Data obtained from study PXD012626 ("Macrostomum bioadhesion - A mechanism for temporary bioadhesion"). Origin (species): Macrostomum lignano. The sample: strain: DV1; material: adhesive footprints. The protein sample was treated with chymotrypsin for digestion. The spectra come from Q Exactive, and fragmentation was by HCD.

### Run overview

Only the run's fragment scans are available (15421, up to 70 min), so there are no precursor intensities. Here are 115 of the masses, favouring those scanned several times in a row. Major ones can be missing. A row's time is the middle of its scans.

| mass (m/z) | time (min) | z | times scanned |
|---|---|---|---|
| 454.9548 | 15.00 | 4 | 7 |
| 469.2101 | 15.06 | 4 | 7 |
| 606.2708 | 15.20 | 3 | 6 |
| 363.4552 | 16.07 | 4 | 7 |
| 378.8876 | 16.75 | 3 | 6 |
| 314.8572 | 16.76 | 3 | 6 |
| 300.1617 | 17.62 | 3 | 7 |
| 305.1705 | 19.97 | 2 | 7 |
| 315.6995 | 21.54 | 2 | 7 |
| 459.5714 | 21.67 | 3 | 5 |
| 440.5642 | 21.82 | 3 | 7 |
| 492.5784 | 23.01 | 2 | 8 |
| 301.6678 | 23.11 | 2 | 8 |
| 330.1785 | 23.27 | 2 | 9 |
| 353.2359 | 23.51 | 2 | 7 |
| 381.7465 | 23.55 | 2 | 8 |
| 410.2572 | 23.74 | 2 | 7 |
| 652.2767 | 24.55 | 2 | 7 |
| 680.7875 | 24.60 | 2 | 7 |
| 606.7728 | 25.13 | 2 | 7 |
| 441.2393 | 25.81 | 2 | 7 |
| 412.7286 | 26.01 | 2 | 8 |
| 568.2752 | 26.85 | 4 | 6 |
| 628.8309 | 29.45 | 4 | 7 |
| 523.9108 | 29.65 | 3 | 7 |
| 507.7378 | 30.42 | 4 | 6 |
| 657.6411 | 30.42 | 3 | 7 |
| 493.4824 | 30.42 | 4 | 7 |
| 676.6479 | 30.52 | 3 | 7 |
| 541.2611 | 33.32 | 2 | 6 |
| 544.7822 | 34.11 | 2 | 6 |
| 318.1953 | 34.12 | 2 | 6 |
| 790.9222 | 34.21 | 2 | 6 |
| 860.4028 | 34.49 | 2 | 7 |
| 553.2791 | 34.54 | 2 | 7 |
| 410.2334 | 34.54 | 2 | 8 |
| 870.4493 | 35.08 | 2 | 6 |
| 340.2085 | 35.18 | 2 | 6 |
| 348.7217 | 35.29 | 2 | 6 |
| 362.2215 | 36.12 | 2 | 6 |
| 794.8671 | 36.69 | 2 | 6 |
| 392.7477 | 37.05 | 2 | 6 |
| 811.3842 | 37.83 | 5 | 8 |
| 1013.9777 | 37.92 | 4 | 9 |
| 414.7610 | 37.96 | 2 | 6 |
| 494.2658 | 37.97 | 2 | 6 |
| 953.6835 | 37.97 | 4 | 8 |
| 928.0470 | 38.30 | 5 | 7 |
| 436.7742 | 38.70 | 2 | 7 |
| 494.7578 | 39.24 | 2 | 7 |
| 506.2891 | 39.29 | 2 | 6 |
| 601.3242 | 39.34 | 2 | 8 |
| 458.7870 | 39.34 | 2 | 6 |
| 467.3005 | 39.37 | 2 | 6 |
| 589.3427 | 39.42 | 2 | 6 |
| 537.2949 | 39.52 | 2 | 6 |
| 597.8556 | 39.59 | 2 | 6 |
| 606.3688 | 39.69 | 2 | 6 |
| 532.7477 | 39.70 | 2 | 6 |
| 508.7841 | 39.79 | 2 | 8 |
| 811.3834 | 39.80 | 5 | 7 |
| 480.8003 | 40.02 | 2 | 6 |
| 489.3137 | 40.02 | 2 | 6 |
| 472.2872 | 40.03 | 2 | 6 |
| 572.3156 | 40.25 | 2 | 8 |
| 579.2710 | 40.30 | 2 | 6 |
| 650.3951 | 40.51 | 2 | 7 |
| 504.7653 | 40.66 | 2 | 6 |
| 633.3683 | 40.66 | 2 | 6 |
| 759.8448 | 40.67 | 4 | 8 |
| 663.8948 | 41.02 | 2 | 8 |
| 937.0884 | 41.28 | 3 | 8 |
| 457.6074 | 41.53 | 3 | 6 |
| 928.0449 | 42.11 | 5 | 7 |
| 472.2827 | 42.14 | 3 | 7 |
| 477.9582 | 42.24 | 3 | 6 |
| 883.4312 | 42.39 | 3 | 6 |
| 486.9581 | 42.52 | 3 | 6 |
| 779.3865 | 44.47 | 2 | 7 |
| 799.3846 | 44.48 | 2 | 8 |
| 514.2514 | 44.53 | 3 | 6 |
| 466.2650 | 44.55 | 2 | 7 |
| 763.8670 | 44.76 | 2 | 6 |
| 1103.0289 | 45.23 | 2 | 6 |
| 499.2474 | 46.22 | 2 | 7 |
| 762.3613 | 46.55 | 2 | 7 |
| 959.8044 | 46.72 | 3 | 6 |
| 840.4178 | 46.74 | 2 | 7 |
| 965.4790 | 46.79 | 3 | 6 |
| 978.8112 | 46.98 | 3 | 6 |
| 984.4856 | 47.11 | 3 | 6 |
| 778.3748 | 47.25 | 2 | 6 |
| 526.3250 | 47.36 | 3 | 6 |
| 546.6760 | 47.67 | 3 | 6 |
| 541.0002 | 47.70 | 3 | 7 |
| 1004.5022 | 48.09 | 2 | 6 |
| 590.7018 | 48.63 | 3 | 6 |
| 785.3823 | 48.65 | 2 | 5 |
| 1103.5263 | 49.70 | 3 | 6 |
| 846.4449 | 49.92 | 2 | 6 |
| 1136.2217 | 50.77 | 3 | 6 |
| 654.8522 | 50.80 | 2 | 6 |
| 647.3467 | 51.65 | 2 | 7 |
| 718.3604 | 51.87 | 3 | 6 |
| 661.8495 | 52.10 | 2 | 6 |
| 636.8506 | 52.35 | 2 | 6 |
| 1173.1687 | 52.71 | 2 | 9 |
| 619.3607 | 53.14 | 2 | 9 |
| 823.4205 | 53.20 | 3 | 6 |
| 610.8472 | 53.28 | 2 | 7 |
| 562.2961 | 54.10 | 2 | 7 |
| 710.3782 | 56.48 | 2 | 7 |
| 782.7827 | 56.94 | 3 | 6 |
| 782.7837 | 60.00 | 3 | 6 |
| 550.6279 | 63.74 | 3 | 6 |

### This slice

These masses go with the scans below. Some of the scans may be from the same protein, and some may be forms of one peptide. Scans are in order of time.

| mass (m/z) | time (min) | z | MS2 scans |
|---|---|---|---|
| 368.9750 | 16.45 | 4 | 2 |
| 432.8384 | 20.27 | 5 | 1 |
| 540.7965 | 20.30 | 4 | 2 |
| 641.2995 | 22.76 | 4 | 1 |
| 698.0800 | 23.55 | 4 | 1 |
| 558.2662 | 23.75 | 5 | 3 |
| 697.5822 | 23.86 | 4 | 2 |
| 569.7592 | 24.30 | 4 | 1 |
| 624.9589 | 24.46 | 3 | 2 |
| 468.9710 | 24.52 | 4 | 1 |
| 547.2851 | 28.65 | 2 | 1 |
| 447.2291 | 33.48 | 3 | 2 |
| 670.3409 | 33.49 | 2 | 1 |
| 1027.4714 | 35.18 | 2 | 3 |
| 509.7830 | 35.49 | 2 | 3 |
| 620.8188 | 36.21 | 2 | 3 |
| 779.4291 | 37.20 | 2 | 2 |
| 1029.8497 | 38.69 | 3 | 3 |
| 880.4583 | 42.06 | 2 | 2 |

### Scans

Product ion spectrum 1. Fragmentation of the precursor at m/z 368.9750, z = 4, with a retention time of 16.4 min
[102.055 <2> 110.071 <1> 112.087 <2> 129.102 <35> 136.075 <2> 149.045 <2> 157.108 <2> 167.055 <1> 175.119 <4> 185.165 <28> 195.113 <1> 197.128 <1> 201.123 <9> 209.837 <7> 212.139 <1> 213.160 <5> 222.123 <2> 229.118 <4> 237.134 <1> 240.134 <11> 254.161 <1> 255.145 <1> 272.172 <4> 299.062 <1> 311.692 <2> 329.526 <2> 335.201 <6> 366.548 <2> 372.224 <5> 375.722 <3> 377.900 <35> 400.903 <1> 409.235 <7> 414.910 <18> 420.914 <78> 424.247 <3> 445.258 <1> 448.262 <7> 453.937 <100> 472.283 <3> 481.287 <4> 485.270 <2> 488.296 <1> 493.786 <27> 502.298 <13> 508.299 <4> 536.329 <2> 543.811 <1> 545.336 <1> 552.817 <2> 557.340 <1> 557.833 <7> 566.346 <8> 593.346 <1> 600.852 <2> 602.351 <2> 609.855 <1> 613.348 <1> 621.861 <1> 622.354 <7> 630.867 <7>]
Annotated peaks: 175.119 is y1 +R | 272.172 is y2 +P | 311.692 is y5(2+) +PPR | 375.722 is y7(2+) +AG | 502.298 is y9(2+) +PR | 335.201 is y9(3+) | 566.346 is y10(2+) +K | 377.900 is y10(3+) | 630.867 is y11(2+) +E | 420.914 is y11(3+) | 453.937 is y12(3+) +V | 213.160 is b2 +IV | 157.108 is y1-H2O | 254.161 is y2-H2O | 255.145 is y2-NH3 | 508.299 is y4-NH3 | 445.258 is y8-NH3(2+) | 493.786 is y9-NH3(2+) | 557.833 is y10-NH3(2+) | 621.861 is y11-H2O(2+) | 622.354 is y11-NH3(2+) | 185.165 is a2 | 195.113 is internal PP | 201.123 is internal VE-CO | 229.118 is internal VE | 102.055 is imm. E | 112.087 is imm. R-NH3
Match: IVEKPRAGPPRPR (confidence 99%)
From: Ig-like domain-containing protein (A0A1I8I158)

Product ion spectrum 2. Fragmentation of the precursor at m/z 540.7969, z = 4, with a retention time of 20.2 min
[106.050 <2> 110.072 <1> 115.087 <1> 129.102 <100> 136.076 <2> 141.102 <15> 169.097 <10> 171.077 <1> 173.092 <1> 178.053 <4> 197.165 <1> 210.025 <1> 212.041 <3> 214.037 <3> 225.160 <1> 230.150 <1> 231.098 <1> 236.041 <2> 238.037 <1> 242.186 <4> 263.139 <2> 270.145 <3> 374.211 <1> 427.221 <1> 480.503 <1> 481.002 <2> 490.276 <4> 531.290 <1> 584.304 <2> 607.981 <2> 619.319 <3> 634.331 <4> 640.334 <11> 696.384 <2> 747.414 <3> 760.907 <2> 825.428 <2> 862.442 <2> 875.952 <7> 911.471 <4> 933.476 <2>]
Annotated peaks: 263.139 is y2 +PF | 490.276 is y4 +AR | 619.319 is y5 +E | 747.414 is y6 +K | 374.211 is y6(2+) | 862.442 is y7 +D | 933.476 is y8 +A | 531.290 is y9(2+) +K | 696.384 is y12(2+) +TTK | 760.907 is y13(2+) +E | 825.428 is y14(2+) +E | 875.952 is y15(2+) +T | 584.304 is y15(3+) | 911.471 is y16(2+) +A | 607.981 is y16(3+) | 640.334 is y17(3+) +P | 480.503 is y17(4+) | 242.186 is b2 +IK | 225.160 is b2-NH3 | 427.221 is b8-NH3(2+) | 270.145 is internal PAT
Match: IKPATEETTKKADKEARPF (confidence 99%)
From: Ig-like domain-containing protein (A0A1I8I158)

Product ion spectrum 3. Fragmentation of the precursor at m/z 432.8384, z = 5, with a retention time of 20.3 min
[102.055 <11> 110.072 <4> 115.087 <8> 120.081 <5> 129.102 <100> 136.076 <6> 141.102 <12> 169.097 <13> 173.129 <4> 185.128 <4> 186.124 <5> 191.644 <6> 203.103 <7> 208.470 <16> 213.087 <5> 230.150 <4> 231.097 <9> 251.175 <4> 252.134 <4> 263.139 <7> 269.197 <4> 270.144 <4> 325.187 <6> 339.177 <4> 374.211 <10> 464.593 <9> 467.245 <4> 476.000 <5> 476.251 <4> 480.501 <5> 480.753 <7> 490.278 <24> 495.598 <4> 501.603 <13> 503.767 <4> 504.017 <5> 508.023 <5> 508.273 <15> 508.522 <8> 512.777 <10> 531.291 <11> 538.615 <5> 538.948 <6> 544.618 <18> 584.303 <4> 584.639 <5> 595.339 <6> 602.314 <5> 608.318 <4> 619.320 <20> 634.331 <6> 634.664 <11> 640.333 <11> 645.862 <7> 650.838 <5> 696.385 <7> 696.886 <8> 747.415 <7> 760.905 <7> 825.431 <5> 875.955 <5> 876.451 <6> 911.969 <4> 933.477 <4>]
The same neutral mass as scan 2, at another charge and at about the same time. Shared peaks include that scan's y8, y9(2+), y12(2+), y13(2+), y14(2+), y15(2+), y15(3+) and y17(3+).
Annotated peaks: 263.139 is y2 +PF | 490.278 is y4 +AR | 619.320 is y5 +E | 747.415 is y6 +K | 374.211 is y6(2+) | 933.477 is y8 +AD | 467.245 is y8(2+) | 531.291 is y9(2+) +K | 595.339 is y10(2+) +K | 645.862 is y11(2+) +T | 696.385 is y12(2+) +T | 464.593 is y12(3+) | 760.905 is y13(2+) +E | 825.431 is y14(2+) +E | 875.955 is y15(2+) +T | 584.303 is y15(3+) | 640.333 is y17(3+) +PA | 252.134 is internal PAT-H2O | 270.144 is internal PAT | 102.055 is imm. E | 120.081 is imm. F | 584.639 is y15(3+) iso1 | 696.886 is y12(2+) iso1 | 876.451 is y15(2+) iso1
Match: IKPATEETTKKADKEARPF (confidence 99%)
From: Ig-like domain-containing protein (A0A1I8I158)

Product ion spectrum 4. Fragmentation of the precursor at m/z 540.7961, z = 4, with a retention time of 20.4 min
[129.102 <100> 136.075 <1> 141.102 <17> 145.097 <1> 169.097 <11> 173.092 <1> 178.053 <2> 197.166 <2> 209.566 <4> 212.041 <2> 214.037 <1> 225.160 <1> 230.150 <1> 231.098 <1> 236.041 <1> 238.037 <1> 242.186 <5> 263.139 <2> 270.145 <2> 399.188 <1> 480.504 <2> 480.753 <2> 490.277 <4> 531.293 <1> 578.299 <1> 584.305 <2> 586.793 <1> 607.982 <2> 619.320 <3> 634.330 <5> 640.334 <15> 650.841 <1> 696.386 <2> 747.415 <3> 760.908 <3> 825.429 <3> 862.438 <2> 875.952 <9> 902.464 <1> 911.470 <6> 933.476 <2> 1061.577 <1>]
Same neutral mass as scan 3, at another charge and at about the same time. Recurring here: that scan's y8, y9(2+), y12(2+), y13(2+), y14(2+), y15(2+), y15(3+) and y17(3+).
Annotated peaks: 263.139 is y2 +PF | 490.277 is y4 +AR | 619.320 is y5 +E | 747.415 is y6 +K | 862.438 is y7 +D | 933.476 is y8 +A | 1061.577 is y9 +K | 531.293 is y9(2+) | 696.386 is y12(2+) +TTK | 760.908 is y13(2+) +E | 825.429 is y14(2+) +E | 875.952 is y15(2+) +T | 584.305 is y15(3+) | 911.470 is y16(2+) +A | 607.982 is y16(3+) | 640.334 is y17(3+) +P | 480.504 is y17(4+) | 242.186 is b2 +IK | 902.464 is y16-H2O(2+) | 225.160 is b2-NH3 | 270.145 is internal PAT | 399.188 is internal PATE | 480.753 is y17(4+) iso1
Match: IKPATEETTKKADKEARPF (confidence 99%)
From: Ig-like domain-containing protein (A0A1I8I158)

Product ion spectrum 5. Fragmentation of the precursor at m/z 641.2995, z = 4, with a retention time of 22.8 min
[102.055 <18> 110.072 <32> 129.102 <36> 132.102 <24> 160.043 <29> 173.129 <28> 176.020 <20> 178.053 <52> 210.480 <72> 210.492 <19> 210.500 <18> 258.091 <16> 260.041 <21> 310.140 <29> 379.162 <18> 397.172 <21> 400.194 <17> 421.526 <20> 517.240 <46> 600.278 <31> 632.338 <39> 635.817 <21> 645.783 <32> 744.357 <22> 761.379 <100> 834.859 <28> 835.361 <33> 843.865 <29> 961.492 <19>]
Annotated peaks: 132.102 is y1 +L | 632.338 is y5 | 761.379 is y6 +E | 961.492 is y8 +SI | 635.817 is y11(2+) +PPD | 400.194 is b3 +QRD | 517.240 is b8(2+) | 645.783 is b10(2+) +PC[Carbamidomethyl] | 843.865 is b14(2+) | 744.357 is y6-NH3 | 834.859 is b14-H2O(2+) | 258.091 is internal PC[Carbamidomethyl] | 310.140 is internal PPD | 397.172 is internal PPDS | 102.055 is imm. E | 110.072 is imm. H | 835.361 is b14-H2O(2+) iso1
Match: QRDC[Carbamidomethyl]KAHHPC[Carbamidomethyl]PPDSIEERSQL via the M+2 peak (confidence 90%)
From: Ig-like domain-containing protein (A0A1I8I158)

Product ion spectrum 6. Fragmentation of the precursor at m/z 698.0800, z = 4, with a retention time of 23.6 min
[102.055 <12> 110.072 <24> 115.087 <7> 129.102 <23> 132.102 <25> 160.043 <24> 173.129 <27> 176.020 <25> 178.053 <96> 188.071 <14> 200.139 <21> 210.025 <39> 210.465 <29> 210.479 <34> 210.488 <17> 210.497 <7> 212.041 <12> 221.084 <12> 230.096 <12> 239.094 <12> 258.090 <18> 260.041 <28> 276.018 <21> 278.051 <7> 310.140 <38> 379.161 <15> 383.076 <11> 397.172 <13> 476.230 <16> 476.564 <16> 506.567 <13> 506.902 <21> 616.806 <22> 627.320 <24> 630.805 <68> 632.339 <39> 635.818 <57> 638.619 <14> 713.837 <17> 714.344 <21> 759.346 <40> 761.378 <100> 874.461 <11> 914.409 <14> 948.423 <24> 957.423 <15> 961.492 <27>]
Annotated peaks: 132.102 is y1 +L | 632.339 is y5 | 761.378 is y6 +E | 874.461 is y7 +I | 961.492 is y8 +S | 635.818 is y11(2+) +PPD | 627.320 is b5 | 630.805 is b10(2+) | 759.346 is b12(2+) +PC[Carbamidomethyl] | 506.567 is b12(3+) | 957.423 is b16(2+) | 638.619 is b16(3+) | 948.423 is b16-H2O(2+) | 200.139 is a2 | 230.096 is internal PC[Carbamidomethyl]-CO | 258.090 is internal PC[Carbamidomethyl] | 310.140 is internal PPD | 397.172 is internal PPDS | 102.055 is imm. E | 110.072 is imm. H | 506.902 is b12(3+) iso1
Match: NLQRDC[Carbamidomethyl]KAHHPC[Carbamidomethyl]PPDSIEERSQL via the M+2 peak (confidence 90%)
From: Ig-like domain-containing protein (A0A1I8I158)

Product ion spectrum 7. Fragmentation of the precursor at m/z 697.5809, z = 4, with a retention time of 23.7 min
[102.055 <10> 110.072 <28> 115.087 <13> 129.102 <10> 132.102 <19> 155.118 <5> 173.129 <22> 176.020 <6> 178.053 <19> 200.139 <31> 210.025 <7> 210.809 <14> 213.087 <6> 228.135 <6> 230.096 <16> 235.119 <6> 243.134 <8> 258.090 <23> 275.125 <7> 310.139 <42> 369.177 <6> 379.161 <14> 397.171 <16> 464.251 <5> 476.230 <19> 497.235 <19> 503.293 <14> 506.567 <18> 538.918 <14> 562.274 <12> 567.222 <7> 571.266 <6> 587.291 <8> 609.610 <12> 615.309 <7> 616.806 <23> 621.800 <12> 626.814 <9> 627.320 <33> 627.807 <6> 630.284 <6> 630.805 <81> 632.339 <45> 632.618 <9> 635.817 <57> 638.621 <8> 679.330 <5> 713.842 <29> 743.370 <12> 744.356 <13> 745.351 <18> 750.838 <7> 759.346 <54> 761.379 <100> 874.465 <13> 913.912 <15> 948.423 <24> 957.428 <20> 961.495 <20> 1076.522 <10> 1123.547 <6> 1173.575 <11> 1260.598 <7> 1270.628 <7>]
Annotated peaks: 132.102 is y1 +L | 503.293 is y4 +RSQ | 632.339 is y5 +E | 761.379 is y6 +E | 874.465 is y7 +I | 961.495 is y8 +S | 1076.522 is y9 +D | 1173.575 is y10 +P | 587.291 is y10(2+) | 1270.628 is y11 +P | 635.817 is y11(2+) | 228.135 is b2 +NL | 627.320 is b5 +QRD | 1123.547 is b9 | 562.274 is b9(2+) | 1260.598 is b10 +H | 630.805 is b10(2+) | 679.330 is b11(2+) +P | 759.346 is b12(2+) +C[Carbamidomethyl] | 506.567 is b12(3+) | 538.918 is b13(3+) +P | 571.266 is b14(3+) +P | 913.912 is b15(2+) +D | 609.610 is b15(3+) | 957.428 is b16(2+) +S | 638.621 is b16(3+) | 243.134 is y2-NH3 | 615.309 is y5-NH3 | 743.370 is y6-H2O | 744.356 is y6-NH3 | 626.814 is y11-H2O(2+) | 621.800 is b10-H2O(2+) | 750.838 is b12-NH3(2+) | 948.423 is b16-H2O(2+) | 200.139 is a2 | 213.087 is internal PD | 230.096 is internal PC[Carbamidomethyl]-CO | 235.119 is internal HP | 258.090 is internal PC[Carbamidomethyl] | 275.125 is internal HH | 310.139 is internal PPD | 397.171 is internal PPDS | 567.222 is internal PC[Carbamidomethyl]PPD | 102.055 is imm. E | 110.072 is imm. H
Match: NLQRDC[Carbamidomethyl]KAHHPC[Carbamidomethyl]PPDSIEERSQL (confidence 99%)
From: Ig-like domain-containing protein (A0A1I8I158)

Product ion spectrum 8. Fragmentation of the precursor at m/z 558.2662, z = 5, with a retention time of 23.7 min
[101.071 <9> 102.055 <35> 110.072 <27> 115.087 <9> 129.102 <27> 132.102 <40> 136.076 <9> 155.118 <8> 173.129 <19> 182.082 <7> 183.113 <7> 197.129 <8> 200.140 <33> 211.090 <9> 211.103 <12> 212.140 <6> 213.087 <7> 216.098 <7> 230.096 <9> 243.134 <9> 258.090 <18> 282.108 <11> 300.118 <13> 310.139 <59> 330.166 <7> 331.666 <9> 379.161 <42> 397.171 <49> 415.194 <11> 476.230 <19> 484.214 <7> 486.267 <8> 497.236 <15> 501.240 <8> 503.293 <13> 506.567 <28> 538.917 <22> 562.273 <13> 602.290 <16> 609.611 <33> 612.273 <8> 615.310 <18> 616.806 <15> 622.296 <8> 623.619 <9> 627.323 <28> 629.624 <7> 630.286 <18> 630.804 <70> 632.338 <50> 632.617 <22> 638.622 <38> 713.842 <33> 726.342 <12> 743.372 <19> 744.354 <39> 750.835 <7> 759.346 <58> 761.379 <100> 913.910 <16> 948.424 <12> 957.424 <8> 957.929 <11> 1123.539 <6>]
The same neutral mass as scan 7, in a different charge state and at about the same time. Shared peaks include that scan's b15(2+), b15(3+), b16(2+), b16(3+), y1, y4, y5 and y6.
Annotated peaks: 132.102 is y1 +L | 503.293 is y4 +RSQ | 632.338 is y5 +E | 761.379 is y6 +E | 627.323 is b5 | 1123.539 is b9 | 562.273 is b9(2+) | 630.804 is b10(2+) +H | 759.346 is b12(2+) +PC[Carbamidomethyl] | 506.567 is b12(3+) | 538.917 is b13(3+) +P | 913.910 is b15(2+) +PD | 609.611 is b15(3+) | 957.424 is b16(2+) +S | 638.622 is b16(3+) | 243.134 is y2-NH3 | 330.166 is y3-NH3 | 486.267 is y4-NH3 | 615.310 is y5-NH3 | 743.372 is y6-H2O | 744.354 is y6-NH3 | 622.296 is b10-NH3(2+) | 750.835 is b12-NH3(2+) | 948.424 is b16-H2O(2+) | 200.140 is a2 | 213.087 is internal PD | 216.098 is internal SQ | 230.096 is internal PC[Carbamidomethyl]-CO | 258.090 is internal PC[Carbamidomethyl] | 282.108 is internal PDS-H2O | 300.118 is internal PDS | 310.139 is internal PPD | 397.171 is internal PPDS | 415.194 is internal EER | 501.240 is internal ERSQ | 101.071 is imm. Q | 102.055 is imm. E | 110.072 is imm. H | 957.929 is b16(2+) iso1
Match: NLQRDC[Carbamidomethyl]KAHHPC[Carbamidomethyl]PPDSIEERSQL (confidence 99%)
From: Ig-like domain-containing protein (A0A1I8I158)

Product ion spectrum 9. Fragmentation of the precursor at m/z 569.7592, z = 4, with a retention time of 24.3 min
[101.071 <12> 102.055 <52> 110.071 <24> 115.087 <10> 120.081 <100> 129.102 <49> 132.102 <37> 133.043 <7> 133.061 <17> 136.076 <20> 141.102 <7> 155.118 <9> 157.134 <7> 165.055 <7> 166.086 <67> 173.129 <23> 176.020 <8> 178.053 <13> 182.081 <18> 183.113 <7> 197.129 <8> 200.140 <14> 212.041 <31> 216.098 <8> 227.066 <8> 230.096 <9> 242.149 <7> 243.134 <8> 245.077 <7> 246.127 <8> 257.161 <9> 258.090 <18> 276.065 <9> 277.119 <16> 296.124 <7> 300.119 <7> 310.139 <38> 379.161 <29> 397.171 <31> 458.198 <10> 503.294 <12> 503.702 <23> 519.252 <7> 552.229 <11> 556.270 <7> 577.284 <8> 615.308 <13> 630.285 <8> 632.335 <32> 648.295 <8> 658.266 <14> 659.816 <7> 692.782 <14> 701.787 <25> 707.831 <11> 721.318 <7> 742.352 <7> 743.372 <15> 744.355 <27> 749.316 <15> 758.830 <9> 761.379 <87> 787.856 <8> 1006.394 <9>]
Against scan 7, the neutral mass is about 511.29 Da lighter. Recurring here: scan 7's y1, y4, y5 and y6. Shifted by that mass, divided by the ion's charge: that scan's b10 to 749.316 (b6 here), b12(2+) to 503.702 (b8(2+) here), b15(2+) to 658.266 (b11(2+) here), b16(2+) to 701.787 (b12(2+) here).
Annotated peaks: 132.102 is y1 +L | 503.294 is y4 +RSQ | 632.335 is y5 +E | 761.379 is y6 +E | 276.065 is b2 +DC[Carbamidomethyl] | 749.316 is b6 | 1006.394 is b8 +PC[Carbamidomethyl] | 503.702 is b8(2+) | 552.229 is b9(2+) +P | 658.266 is b11(2+) +PD | 701.787 is b12(2+) +S | 242.149 is y2-H2O | 243.134 is y2-NH3 | 615.308 is y5-NH3 | 743.372 is y6-H2O | 744.355 is y6-NH3 | 692.782 is b12-H2O(2+) | 721.318 is a6 | 300.119 is internal PDS | 310.139 is internal PPD | 397.171 is internal PPDS | 101.071 is imm. Q | 102.055 is imm. E | 110.071 is imm. H | 133.043 is imm. C(cam)
Match: DC[Carbamidomethyl]KAHHPC[Carbamidomethyl]PPDSIEERSQL (confidence 99%)
From: Ig-like domain-containing protein (A0A1I8I158)

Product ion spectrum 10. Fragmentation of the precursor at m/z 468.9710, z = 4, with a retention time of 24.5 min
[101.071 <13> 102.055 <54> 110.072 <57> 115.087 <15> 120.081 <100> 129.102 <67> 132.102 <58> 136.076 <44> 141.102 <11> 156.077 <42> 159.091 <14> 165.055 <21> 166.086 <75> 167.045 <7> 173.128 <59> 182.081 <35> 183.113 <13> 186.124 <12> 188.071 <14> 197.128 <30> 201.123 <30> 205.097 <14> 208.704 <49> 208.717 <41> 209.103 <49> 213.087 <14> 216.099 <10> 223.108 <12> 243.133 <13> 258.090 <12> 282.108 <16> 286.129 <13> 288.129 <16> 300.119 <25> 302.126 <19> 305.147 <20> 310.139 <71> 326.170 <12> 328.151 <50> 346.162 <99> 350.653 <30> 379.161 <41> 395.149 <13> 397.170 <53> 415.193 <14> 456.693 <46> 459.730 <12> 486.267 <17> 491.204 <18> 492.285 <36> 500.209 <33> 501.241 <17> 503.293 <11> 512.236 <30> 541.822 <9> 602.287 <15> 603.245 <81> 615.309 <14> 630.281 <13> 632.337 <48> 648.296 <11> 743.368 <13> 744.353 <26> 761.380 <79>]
Against scan 9, the neutral mass is about 403.15 Da lighter. The peaks in common include scan 9's y1, y4, y5 and y6. Shifted by that mass, divided by the ion's charge: scan 9's b6 to 346.162 (b3 here), b8 to 603.245 (b5 here), b8(2+) to 302.126 (b5(2+) here), b9(2+) to 350.653 (b6(2+) here), b11(2+) to 456.693 (b8(2+) here).
Annotated peaks: 132.102 is y1 +L | 503.293 is y4 +RSQ | 632.337 is y5 +E | 761.380 is y6 +E | 209.103 is b2 +AH | 346.162 is b3 +H | 603.245 is b5 +PC[Carbamidomethyl] | 302.126 is b5(2+) | 350.653 is b6(2+) +P | 456.693 is b8(2+) +PD | 500.209 is b9(2+) +S | 243.133 is y2-NH3 | 486.267 is y4-NH3 | 615.309 is y5-NH3 | 743.368 is y6-H2O | 744.353 is y6-NH3 | 328.151 is b3-H2O | 491.204 is b9-H2O(2+) | 282.108 is internal PDS-H2O | 300.119 is internal PDS | 310.139 is internal PPD | 395.149 is internal HPC[Carbamidomethyl] | 397.170 is internal PPDS | 415.193 is internal EER | 501.241 is internal ERSQ | 101.071 is imm. Q | 102.055 is imm. E | 110.072 is imm. H
Match: AHHPC[Carbamidomethyl]PPDSIEERSQL (confidence 99%)
From: Ig-like domain-containing protein (A0A1I8I158)

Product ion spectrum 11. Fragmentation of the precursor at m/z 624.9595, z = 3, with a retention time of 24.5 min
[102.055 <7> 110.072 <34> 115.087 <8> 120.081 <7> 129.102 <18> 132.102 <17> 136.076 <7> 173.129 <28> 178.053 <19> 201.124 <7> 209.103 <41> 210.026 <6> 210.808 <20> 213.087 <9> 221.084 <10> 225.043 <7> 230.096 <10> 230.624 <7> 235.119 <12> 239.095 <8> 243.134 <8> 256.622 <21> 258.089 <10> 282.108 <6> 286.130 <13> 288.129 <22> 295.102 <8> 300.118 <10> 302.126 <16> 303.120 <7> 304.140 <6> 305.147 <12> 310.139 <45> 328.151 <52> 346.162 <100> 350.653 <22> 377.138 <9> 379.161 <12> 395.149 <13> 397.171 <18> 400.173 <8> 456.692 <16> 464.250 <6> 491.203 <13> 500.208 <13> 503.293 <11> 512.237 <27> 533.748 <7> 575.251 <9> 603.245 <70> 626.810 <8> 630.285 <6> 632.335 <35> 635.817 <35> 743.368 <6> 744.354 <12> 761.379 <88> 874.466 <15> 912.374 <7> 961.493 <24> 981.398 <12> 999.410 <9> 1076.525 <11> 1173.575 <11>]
The same neutral mass as scan 10, at another charge and at about the same time. Recurring here: that scan's b5(2+), b6(2+), b8(2+), b9(2+), y1, y4, y5 and y6.
Annotated peaks: 132.102 is y1 +L | 503.293 is y4 +RSQ | 632.335 is y5 +E | 761.379 is y6 +E | 874.466 is y7 +I | 961.493 is y8 +S | 1076.525 is y9 +D | 1173.575 is y10 +P | 635.817 is y11(2+) +P | 209.103 is b2 +AH | 346.162 is b3 +H | 603.245 is b5 +PC[Carbamidomethyl] | 302.126 is b5(2+) | 350.653 is b6(2+) +P | 912.374 is b8 +PD | 456.692 is b8(2+) | 999.410 is b9 +S | 500.208 is b9(2+) | 243.134 is y2-NH3 | 743.368 is y6-H2O | 744.354 is y6-NH3 | 626.810 is y11-H2O(2+) | 328.151 is b3-H2O | 981.398 is b9-H2O | 491.203 is b9-H2O(2+) | 575.251 is a5 | 173.129 is internal SI-CO | 201.124 is internal SI | 213.087 is internal PD | 230.096 is internal PC[Carbamidomethyl]-CO | 235.119 is internal HP | 258.089 is internal PC[Carbamidomethyl] | 282.108 is internal PDS-H2O | 300.118 is internal PDS | 310.139 is internal PPD | 395.149 is internal HPC[Carbamidomethyl] | 397.171 is internal PPDS | 102.055 is imm. E | 110.072 is imm. H
Match: AHHPC[Carbamidomethyl]PPDSIEERSQL (confidence 99%)
From: Ig-like domain-containing protein (A0A1I8I158)

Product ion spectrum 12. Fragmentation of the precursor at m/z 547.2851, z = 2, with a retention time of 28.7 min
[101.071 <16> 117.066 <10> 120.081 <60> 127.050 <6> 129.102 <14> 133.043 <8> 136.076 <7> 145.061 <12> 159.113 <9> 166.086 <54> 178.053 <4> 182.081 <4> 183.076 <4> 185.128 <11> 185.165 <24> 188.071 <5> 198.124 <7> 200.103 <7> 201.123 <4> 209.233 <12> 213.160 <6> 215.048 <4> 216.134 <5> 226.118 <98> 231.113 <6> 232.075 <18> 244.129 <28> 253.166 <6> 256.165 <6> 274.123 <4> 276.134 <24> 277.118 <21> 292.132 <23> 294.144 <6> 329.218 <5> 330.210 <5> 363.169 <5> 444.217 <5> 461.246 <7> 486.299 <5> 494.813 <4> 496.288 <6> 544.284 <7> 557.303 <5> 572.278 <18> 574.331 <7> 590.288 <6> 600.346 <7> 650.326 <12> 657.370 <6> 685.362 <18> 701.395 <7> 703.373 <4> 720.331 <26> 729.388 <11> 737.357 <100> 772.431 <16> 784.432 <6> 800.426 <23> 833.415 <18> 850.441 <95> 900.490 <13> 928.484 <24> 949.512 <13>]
Annotated peaks: 166.086 is y1 +F | 294.144 is y2 +Q | 650.326 is y5 +REA | 737.357 is y6 +S | 850.441 is y7 +I | 949.512 is y8 +V | 145.061 is b2 +GS | 244.129 is b3 +V | 600.346 is b6 +ISR | 729.388 is b7 +E | 800.426 is b8 +A | 928.484 is b9 +Q | 276.134 is y2-H2O | 277.118 is y2-NH3 | 720.331 is y6-NH3 | 833.415 is y7-NH3 | 127.050 is b2-H2O | 226.118 is b3-H2O | 117.066 is a2 | 216.134 is a3 | 701.395 is a7 | 772.431 is a8 | 900.490 is a9 | 185.165 is internal VI-CO | 200.103 is internal AQ | 201.123 is internal IS | 213.160 is internal VI | 444.217 is internal SREA | 101.071 is imm. Q | 120.081 is imm. F
Match: GSVISREAQF (confidence 99%)
From: Ig-like domain-containing protein (A0A1I8I158)

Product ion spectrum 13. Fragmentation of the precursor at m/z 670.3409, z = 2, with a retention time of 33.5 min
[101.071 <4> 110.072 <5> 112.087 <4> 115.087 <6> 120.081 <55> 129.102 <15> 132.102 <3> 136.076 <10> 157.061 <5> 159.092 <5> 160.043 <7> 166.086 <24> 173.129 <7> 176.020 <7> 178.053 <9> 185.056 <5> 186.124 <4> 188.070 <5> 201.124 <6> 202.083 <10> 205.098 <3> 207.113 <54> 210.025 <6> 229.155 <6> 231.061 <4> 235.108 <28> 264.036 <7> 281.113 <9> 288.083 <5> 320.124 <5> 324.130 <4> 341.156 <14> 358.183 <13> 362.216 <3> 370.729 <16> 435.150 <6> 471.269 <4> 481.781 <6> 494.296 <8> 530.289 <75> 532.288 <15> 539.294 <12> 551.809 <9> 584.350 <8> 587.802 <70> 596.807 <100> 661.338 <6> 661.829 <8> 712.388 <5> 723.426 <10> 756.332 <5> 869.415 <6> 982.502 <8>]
Annotated peaks: 166.086 is y1 +F | 281.113 is y2 +D | 756.332 is y6 | 869.415 is y7 +I | 982.502 is y8 +I | 202.083 is b2 +SN | 358.183 is b3 +R | 471.269 is b4 +I | 584.350 is b5 +I | 370.729 is b6(2+) +R | 530.289 is b9(2+) +FGD | 587.802 is b10(2+) +D | 435.150 is y4-H2O | 185.056 is b2-NH3 | 341.156 is b3-NH3 | 723.426 is b6-NH3 | 362.216 is b6-NH3(2+) | 661.338 is prec-H2O(2+) | 661.829 is prec-NH3(2+) | 205.098 is internal FG | 231.061 is internal DD | 288.083 is internal GDD | 320.124 is internal FGD | 112.087 is imm. R-NH3 | 120.081 is imm. F
Match: SNRIIRFGDDF (confidence 98%)
From: Ig-like domain-containing protein (A0A1I8I158)

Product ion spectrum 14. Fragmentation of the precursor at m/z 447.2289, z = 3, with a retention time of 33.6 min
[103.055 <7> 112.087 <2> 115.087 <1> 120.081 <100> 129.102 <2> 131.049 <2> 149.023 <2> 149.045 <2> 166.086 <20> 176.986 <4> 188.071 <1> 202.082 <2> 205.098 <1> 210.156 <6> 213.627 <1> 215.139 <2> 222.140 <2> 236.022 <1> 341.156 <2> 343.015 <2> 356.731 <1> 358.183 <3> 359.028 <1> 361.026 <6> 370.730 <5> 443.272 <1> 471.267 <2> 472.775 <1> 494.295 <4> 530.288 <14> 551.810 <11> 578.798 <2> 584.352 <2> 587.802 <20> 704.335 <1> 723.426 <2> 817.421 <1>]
Same neutral mass as scan 13, at another charge and at about the same time. The peaks in common include that scan's b2, b3, b4, b5, b6(2+), b9(2+), b10(2+) and y1.
Annotated peaks: 166.086 is y1 +F | 202.082 is b2 +SN | 358.183 is b3 +R | 471.267 is b4 +I | 584.352 is b5 +I | 370.730 is b6(2+) +R | 472.775 is b8(2+) +FG | 530.288 is b9(2+) +D | 587.802 is b10(2+) +D | 341.156 is b3-NH3 | 723.426 is b6-NH3 | 578.798 is b10-H2O(2+) | 443.272 is a4 | 205.098 is internal FG | 112.087 is imm. R-NH3 | 120.081 is imm. F
Match: SNRIIRFGDDF (confidence 99%)
From: Ig-like domain-containing protein (A0A1I8I158)

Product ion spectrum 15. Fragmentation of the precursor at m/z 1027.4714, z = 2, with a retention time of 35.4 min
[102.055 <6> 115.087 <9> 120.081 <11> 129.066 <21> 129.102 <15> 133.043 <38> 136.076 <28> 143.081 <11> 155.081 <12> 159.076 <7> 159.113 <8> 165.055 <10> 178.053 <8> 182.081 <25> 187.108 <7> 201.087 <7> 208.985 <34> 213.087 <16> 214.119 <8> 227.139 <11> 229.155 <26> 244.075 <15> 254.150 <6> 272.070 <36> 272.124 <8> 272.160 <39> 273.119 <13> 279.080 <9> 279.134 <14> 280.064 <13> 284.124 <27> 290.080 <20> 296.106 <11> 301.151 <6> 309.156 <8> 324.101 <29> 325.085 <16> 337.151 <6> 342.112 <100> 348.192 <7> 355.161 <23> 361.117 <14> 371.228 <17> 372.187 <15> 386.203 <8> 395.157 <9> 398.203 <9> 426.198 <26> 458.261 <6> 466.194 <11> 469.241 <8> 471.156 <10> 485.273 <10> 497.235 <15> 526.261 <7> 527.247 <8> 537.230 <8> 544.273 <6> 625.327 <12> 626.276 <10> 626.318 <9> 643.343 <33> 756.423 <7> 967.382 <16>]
Annotated peaks: 182.081 is y1 +Y | 342.112 is y2 +C[Carbamidomethyl] | 471.156 is y3 +E | 967.382 is y9 | 159.076 is b2 +SA | 272.160 is b3 +I | 371.228 is b4 +V | 458.261 is b5 +S | 643.343 is b7 +NA | 756.423 is b8 +I | 324.101 is y2-H2O | 254.150 is b3-H2O | 625.327 is b7-H2O | 626.318 is b7-NH3 | 214.119 is internal AAA | 272.124 is internal AAE | 273.119 is internal SNA | 284.124 is internal PDA | 301.151 is internal VSN | 355.161 is internal PDAA | 361.117 is internal AEC[Carbamidomethyl] | 372.187 is internal VSNA | 386.203 is internal SNAI | 426.198 is internal PDAAA | 497.235 is internal PDAAAA | 102.055 is imm. E | 133.043 is imm. C(cam) | 136.076 is imm. Y
Match: SAIVSNAITTEPDAAAAEC[Carbamidomethyl]Y (confidence 99%)
From: Ig-like domain-containing protein (A0A1I8I158)

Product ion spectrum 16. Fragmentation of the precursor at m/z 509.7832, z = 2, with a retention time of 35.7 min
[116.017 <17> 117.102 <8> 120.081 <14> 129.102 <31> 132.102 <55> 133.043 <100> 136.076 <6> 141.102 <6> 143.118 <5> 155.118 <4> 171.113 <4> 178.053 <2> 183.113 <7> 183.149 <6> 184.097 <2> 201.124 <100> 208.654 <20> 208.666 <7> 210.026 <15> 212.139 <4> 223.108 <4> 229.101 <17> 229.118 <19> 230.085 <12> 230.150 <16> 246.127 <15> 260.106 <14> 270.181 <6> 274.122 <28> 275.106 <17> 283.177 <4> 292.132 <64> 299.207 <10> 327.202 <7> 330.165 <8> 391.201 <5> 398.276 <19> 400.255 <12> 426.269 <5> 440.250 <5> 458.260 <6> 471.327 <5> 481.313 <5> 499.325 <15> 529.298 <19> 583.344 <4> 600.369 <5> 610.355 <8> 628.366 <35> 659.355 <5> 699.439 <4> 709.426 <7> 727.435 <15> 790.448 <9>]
Annotated peaks: 132.102 is y1 +L | 292.132 is y2 +C[Carbamidomethyl] | 391.201 is y3 +V | 790.448 is y7 | 229.118 is b2 +DL | 330.165 is b3 +T | 458.260 is b4 +K | 529.298 is b5 +A | 628.366 is b6 +V | 727.435 is b7 +V | 274.122 is y2-H2O | 440.250 is b4-H2O | 610.355 is b6-H2O | 709.426 is b7-H2O | 201.124 is a2 | 600.369 is a6 | 699.439 is a7 | 143.118 is internal AV-CO | 171.113 is internal AV | 212.139 is internal TK-H2O | 230.150 is internal TK | 260.106 is internal VC[Carbamidomethyl] | 270.181 is internal AVV | 299.207 is internal KAV | 398.276 is internal KAVV | 400.255 is internal TKAV | 133.043 is imm. C(cam)
Match: DLTKAVVC[Carbamidomethyl]L (confidence 99%)
From: Ig-like domain-containing protein (A0A1I8I158)

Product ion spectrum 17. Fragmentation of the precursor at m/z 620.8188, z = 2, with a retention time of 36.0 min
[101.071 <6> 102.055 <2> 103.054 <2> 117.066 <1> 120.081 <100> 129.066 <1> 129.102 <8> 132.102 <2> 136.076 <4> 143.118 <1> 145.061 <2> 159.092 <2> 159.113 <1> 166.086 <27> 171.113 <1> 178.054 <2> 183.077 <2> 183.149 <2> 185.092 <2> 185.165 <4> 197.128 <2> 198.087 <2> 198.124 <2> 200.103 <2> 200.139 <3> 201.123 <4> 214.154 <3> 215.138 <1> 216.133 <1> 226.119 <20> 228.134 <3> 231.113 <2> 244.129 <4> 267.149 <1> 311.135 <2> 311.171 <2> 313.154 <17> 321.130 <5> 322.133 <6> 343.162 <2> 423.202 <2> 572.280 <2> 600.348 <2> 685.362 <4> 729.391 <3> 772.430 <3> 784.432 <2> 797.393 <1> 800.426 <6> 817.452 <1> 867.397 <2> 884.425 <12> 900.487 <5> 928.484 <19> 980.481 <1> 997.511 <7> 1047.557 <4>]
Relative to scan 12, this peptide measures about 147.07 Da heavier. Recurring here: that scan's b2, b3, b6, b7, b8, b9 and y1. Shifted by that mass: scan 12's y5 to 797.393 (y6 here), y6 to 884.425 (y7 here), y7 to 997.511 (y8 here).
Annotated peaks: 166.086 is y1 +F | 313.154 is y2 +F | 797.393 is y6 | 884.425 is y7 +S | 997.511 is y8 +I | 145.061 is b2 +GS | 244.129 is b3 +V | 600.348 is b6 +ISR | 729.391 is b7 +E | 800.426 is b8 +A | 928.484 is b9 +Q | 423.202 is y3-H2O | 867.397 is y7-NH3 | 980.481 is y8-NH3 | 226.119 is b3-H2O | 117.066 is a2 | 216.133 is a3 | 772.430 is a8 | 900.487 is a9 | 200.103 is internal AQ | 201.123 is internal IS | 101.071 is imm. Q | 102.055 is imm. E | 120.081 is imm. F
Match: GSVISREAQFF (confidence 99%)
From: Ig-like domain-containing protein (A0A1I8I158)

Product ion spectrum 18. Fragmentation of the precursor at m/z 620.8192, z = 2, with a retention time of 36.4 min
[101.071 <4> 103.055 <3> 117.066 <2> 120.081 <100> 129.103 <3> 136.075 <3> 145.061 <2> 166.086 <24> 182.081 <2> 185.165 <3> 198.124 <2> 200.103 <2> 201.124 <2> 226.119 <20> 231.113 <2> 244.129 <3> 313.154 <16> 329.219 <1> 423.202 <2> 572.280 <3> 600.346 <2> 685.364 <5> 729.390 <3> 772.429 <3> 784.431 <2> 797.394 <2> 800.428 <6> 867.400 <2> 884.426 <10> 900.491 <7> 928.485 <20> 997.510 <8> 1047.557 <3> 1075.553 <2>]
Same precursor as scan 17 and at about the same time. The peaks in common include scan 17's b7, b8, b9, y1, y2, y6, y7 and y8.
Annotated peaks: 166.086 is y1 +F | 313.154 is y2 +F | 797.394 is y6 | 884.426 is y7 +S | 997.510 is y8 +I | 145.061 is b2 +GS | 244.129 is b3 +V | 600.346 is b6 +ISR | 729.390 is b7 +E | 800.428 is b8 +A | 928.485 is b9 +Q | 1075.553 is b10 +F | 423.202 is y3-H2O | 867.400 is y7-NH3 | 226.119 is b3-H2O | 117.066 is a2 | 772.429 is a8 | 900.491 is a9 | 1047.557 is a10 | 200.103 is internal AQ | 201.124 is internal IS | 101.071 is imm. Q | 120.081 is imm. F
Match: GSVISREAQFF (confidence 99%)
From: Ig-like domain-containing protein (A0A1I8I158)

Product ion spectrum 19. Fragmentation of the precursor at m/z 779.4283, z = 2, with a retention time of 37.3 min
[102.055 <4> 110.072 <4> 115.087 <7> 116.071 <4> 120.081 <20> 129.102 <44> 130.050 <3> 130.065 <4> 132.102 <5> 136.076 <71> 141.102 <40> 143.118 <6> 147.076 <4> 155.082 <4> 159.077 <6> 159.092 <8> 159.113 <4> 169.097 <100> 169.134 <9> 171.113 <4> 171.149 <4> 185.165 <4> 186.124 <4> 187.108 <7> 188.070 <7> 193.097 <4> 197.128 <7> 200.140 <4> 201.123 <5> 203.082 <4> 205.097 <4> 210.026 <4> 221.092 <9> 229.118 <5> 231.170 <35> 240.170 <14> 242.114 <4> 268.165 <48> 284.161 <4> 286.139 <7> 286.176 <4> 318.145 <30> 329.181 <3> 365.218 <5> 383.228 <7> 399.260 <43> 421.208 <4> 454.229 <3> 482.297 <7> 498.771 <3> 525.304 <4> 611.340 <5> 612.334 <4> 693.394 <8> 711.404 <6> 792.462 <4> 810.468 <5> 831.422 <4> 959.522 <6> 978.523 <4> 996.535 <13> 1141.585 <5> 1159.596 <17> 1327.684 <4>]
Annotated peaks: 132.102 is y1 +L | 231.170 is y2 +V | 399.260 is y4 +PA | 329.181 is b3 +EAK | 525.304 is b5 +PV | 612.334 is b6 +S | 711.404 is b7 +V | 810.468 is b8 +V | 996.535 is b10 +EG | 498.771 is b10(2+) | 1159.596 is b11 +Y | 1327.684 is b13 +PA | 693.394 is b7-H2O | 792.462 is b8-H2O | 978.523 is b10-H2O | 1141.585 is b11-H2O | 102.055 is a1 | 268.165 is internal PAV | 284.161 is internal PVS | 286.139 is internal VEG | 286.176 is internal VSV | 318.145 is internal GYP | 383.228 is internal PVSV | 482.297 is internal PVSVV | 611.340 is internal PVSVVE | 136.076 is imm. Y
Match: EAKPVSVVEGYPAVL (confidence 99%)
From: Ig-like domain-containing protein (A0A1I8I158)

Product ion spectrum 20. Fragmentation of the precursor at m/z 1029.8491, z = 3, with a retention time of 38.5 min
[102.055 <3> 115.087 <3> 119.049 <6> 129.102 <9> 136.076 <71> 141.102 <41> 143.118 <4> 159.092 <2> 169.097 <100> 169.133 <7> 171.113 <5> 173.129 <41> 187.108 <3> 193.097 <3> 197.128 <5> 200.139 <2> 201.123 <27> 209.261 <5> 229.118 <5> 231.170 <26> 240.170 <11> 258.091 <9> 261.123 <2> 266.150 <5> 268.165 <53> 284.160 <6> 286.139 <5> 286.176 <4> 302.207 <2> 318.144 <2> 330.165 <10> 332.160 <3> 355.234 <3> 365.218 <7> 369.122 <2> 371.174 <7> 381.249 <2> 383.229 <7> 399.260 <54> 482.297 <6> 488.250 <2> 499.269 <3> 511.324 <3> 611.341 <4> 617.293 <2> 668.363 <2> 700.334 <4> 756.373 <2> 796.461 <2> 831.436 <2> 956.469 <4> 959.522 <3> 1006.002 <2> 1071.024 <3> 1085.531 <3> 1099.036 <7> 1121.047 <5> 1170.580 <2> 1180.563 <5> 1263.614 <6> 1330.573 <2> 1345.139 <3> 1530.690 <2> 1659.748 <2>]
Relative to scan 19, the neutral mass is about 1529.68 Da heavier. The peaks in common include scan 19's y2 and y4. Shifted by that mass, divided by the ion's charge: that scan's b10(2+) to 1263.614 (b23(2+) here).
Annotated peaks: 231.170 is y2 +VL | 302.207 is y3 +A | 399.260 is y4 +P | 201.123 is b2 +TV | 330.165 is b3 +E | 700.334 is b6 +PC[Carbamidomethyl]I | 1085.531 is b9 +KEQ | 1530.690 is b13 | 1659.748 is b14 +E | 1121.047 is b20(2+) | 1170.580 is b21(2+) +V | 1263.614 is b23(2+) +EG | 1345.139 is b24(2+) +Y | 381.249 is y4-H2O | 173.129 is a2 | 266.150 is internal PVS-H2O | 268.165 is internal PAV | 284.160 is internal PVS | 286.139 is internal VEG | 286.176 is internal VSV | 318.144 is internal GYP | 332.160 is internal YPA | 371.174 is internal PC[Carbamidomethyl]I | 383.229 is internal PVSV | 482.297 is internal PVSVV | 499.269 is internal PC[Carbamidomethyl]IK | 611.341 is internal PVSVVE | 756.373 is internal PC[Carbamidomethyl]IKEQ | 102.055 is imm. E | 136.076 is imm. Y
Match: TVEPC[Carbamidomethyl]IKEQGC[Carbamidomethyl]DLEAKPVSVVEGYPAVL (confidence 90%)
From: Ig-like domain-containing protein (A0A1I8I158)

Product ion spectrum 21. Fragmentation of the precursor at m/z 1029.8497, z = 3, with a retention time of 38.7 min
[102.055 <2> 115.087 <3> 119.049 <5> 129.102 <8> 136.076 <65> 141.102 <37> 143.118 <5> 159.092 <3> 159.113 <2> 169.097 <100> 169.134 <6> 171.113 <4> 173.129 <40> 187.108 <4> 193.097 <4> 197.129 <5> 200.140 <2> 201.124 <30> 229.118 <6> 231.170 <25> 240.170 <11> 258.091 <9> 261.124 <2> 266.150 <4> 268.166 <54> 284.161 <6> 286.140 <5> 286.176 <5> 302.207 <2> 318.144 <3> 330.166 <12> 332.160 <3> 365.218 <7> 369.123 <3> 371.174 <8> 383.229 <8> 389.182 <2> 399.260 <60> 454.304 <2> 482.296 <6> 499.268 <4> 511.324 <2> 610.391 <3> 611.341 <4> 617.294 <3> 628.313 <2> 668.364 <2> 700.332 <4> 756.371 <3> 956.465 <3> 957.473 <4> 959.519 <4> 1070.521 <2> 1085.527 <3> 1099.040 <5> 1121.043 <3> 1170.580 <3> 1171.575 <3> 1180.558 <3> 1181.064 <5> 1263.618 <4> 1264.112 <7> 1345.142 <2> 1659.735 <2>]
Same precursor as scan 20 and at about the same time. The peaks in common include that scan's b14, b20(2+), b21(2+), b23(2+), b24(2+), y2, y3 and y4.
Annotated peaks: 231.170 is y2 +VL | 302.207 is y3 +A | 399.260 is y4 +P | 201.124 is b2 +TV | 330.166 is b3 +E | 700.332 is b6 +PC[Carbamidomethyl]I | 957.473 is b8 +KE | 1085.527 is b9 +Q | 1659.735 is b14 | 1121.043 is b20(2+) | 1170.580 is b21(2+) +V | 1263.618 is b23(2+) +EG | 1345.142 is b24(2+) +Y | 173.129 is a2 | 141.102 is internal PA-CO | 143.118 is internal AV-CO | 159.113 is internal VS-CO | 169.097 is internal PA | 169.134 is internal PV-CO | 171.113 is internal AV | 187.108 is internal VS | 197.129 is internal PV | 200.140 is internal AK | 229.118 is internal VE | 258.091 is internal PC[Carbamidomethyl] | 261.124 is internal YP | 266.150 is internal PVS-H2O | 268.166 is internal PAV | 284.161 is internal PVS | 286.140 is internal VEG | 286.176 is internal VSV | 318.144 is internal GYP | 332.160 is internal YPA | 371.174 is internal PC[Carbamidomethyl]I | 383.229 is internal PVSV | 389.182 is internal GYPA | 482.296 is internal PVSVV | 499.268 is internal PC[Carbamidomethyl]IK | 611.341 is internal PVSVVE | 628.313 is internal PC[Carbamidomethyl]IKE | 756.371 is internal PC[Carbamidomethyl]IKEQ | 102.055 is imm. E | 136.076 is imm. Y | 1264.112 is b23(2+) iso1
Match: TVEPC[Carbamidomethyl]IKEQGC[Carbamidomethyl]DLEAKPVSVVEGYPAVL (confidence 90%)
From: Ig-like domain-containing protein (A0A1I8I158)

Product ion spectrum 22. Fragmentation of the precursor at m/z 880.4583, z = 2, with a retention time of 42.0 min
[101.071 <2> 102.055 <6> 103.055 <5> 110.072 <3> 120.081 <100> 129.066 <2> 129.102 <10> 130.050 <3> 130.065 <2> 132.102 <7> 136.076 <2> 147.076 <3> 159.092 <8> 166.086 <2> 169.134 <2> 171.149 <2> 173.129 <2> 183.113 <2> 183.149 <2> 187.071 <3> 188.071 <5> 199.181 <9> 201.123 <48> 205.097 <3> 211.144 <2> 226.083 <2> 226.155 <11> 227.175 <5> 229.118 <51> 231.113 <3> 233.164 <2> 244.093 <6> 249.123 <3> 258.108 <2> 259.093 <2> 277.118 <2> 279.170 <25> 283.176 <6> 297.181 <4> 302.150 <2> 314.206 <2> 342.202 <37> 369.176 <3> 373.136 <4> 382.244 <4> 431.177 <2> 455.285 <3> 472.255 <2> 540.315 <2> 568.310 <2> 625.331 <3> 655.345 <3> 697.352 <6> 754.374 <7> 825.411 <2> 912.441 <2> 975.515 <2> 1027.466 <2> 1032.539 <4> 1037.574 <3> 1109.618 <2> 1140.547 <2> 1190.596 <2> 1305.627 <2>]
Annotated peaks: 132.102 is y1 +L | 279.170 is y2 +F | 975.515 is y8 | 1032.539 is y9 +G | 1190.596 is y11 +SA | 1305.627 is y12 +D | 229.118 is b2 +DL | 342.202 is b3 +I | 455.285 is b4 +I | 1109.618 is b11 | 201.123 is a2 | 314.206 is a3 | 101.071 is internal AG-CO | 129.066 is internal AG | 199.181 is internal LI-CO | 226.083 is internal NE-H2O | 226.155 is internal PK | 227.175 is internal LI | 244.093 is internal NE | 249.123 is internal EF-CO | 259.093 is internal EE | 277.118 is internal EF | 283.176 is internal GPK | 373.136 is internal NEE | 382.244 is internal GPKV | 568.310 is internal PKVNE | 697.352 is internal PKVNEE | 102.055 is imm. E | 120.081 is imm. F
Match: DLIIDSAGPKVNEEFL (confidence 99%)
From: Ig-like domain-containing protein (A0A1I8I158)

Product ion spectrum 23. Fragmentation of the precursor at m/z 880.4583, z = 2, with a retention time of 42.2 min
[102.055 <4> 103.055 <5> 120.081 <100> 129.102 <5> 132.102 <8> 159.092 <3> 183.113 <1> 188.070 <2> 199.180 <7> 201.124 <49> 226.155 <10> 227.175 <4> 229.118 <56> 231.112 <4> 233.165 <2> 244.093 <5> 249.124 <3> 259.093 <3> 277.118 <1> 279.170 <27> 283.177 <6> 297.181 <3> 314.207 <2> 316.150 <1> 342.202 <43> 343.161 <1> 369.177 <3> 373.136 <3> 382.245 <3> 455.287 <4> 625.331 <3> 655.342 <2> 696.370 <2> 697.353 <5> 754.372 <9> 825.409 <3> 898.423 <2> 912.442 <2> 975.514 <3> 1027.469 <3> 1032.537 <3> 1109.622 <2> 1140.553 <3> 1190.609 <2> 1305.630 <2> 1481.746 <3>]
Same precursor as scan 22 and at about the same time. Shared peaks include scan 22's b4, b11, y1, y2, y8, y9, y11 and y12.
Annotated peaks: 132.102 is y1 +L | 279.170 is y2 +F | 975.514 is y8 | 1032.537 is y9 +G | 1190.609 is y11 +SA | 1305.630 is y12 +D | 229.118 is b2 +DL | 342.202 is b3 +I | 455.287 is b4 +I | 1109.622 is b11 | 1481.746 is b14 +NEE | 201.124 is a2 | 314.207 is a3 | 199.180 is internal LI-CO | 226.155 is internal PK | 227.175 is internal LI | 244.093 is internal NE | 249.124 is internal EF-CO | 259.093 is internal EE | 277.118 is internal EF | 283.177 is internal GPK | 316.150 is internal IDS | 343.161 is internal VNE | 373.136 is internal NEE | 382.245 is internal GPKV | 697.353 is internal PKVNEE | 102.055 is imm. E | 120.081 is imm. F
Match: DLIIDSAGPKVNEEFL (confidence 99%)
From: Ig-like domain-containing protein (A0A1I8I158)

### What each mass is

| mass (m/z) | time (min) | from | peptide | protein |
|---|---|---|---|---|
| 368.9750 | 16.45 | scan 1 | IVEKPRAGPPRPR | Ig-like domain-containing protein (A0A1I8I158) |
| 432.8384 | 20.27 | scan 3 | IKPATEETTKKADKEARPF | Ig-like domain-containing protein (A0A1I8I158) |
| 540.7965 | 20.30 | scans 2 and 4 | IKPATEETTKKADKEARPF | Ig-like domain-containing protein (A0A1I8I158) |
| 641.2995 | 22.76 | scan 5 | QRDC[Carbamidomethyl]KAHHPC[Carbamidomethyl]PPDSIEERSQL via the M+2 peak | Ig-like domain-containing protein (A0A1I8I158) |
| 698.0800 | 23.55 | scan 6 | NLQRDC[Carbamidomethyl]KAHHPC[Carbamidomethyl]PPDSIEERSQL via the M+2 peak | Ig-like domain-containing protein (A0A1I8I158) |
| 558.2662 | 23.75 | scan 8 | NLQRDC[Carbamidomethyl]KAHHPC[Carbamidomethyl]PPDSIEERSQL | Ig-like domain-containing protein (A0A1I8I158) |
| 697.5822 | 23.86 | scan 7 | NLQRDC[Carbamidomethyl]KAHHPC[Carbamidomethyl]PPDSIEERSQL | Ig-like domain-containing protein (A0A1I8I158) |
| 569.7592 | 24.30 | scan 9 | DC[Carbamidomethyl]KAHHPC[Carbamidomethyl]PPDSIEERSQL | Ig-like domain-containing protein (A0A1I8I158) |
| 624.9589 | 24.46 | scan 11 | AHHPC[Carbamidomethyl]PPDSIEERSQL | Ig-like domain-containing protein (A0A1I8I158) |
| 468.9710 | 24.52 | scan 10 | AHHPC[Carbamidomethyl]PPDSIEERSQL | Ig-like domain-containing protein (A0A1I8I158) |
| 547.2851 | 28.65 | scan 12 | GSVISREAQF | Ig-like domain-containing protein (A0A1I8I158) |
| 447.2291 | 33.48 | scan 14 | SNRIIRFGDDF | Ig-like domain-containing protein (A0A1I8I158) |
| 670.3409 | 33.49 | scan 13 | SNRIIRFGDDF | Ig-like domain-containing protein (A0A1I8I158) |
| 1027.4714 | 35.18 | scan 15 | SAIVSNAITTEPDAAAAEC[Carbamidomethyl]Y | Ig-like domain-containing protein (A0A1I8I158) |
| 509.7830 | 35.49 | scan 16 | DLTKAVVC[Carbamidomethyl]L | Ig-like domain-containing protein (A0A1I8I158) |
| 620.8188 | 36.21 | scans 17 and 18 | GSVISREAQFF | Ig-like domain-containing protein (A0A1I8I158) |
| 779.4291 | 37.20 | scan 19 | EAKPVSVVEGYPAVL | Ig-like domain-containing protein (A0A1I8I158) |
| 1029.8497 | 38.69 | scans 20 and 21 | TVEPC[Carbamidomethyl]IKEQGC[Carbamidomethyl]DLEAKPVSVVEGYPAVL | Ig-like domain-containing protein (A0A1I8I158) |
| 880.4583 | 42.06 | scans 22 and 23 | DLIIDSAGPKVNEEFL | Ig-like domain-containing protein (A0A1I8I158) |

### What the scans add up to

- Scans 1, 2, 3, 4, 5, 6, 7, 8, 9, 10, 11, 12, 13, 14, 15, 16, 17, 18, 19, 20, 21, 22 and 23: 14 peptides of Ig-like domain-containing protein (A0A1I8I158). These scans cover residues 191-209, 267-289, 298-306, 312-322, 343-375, 398-413, 430-457 and 463-473 of its 1248 residues.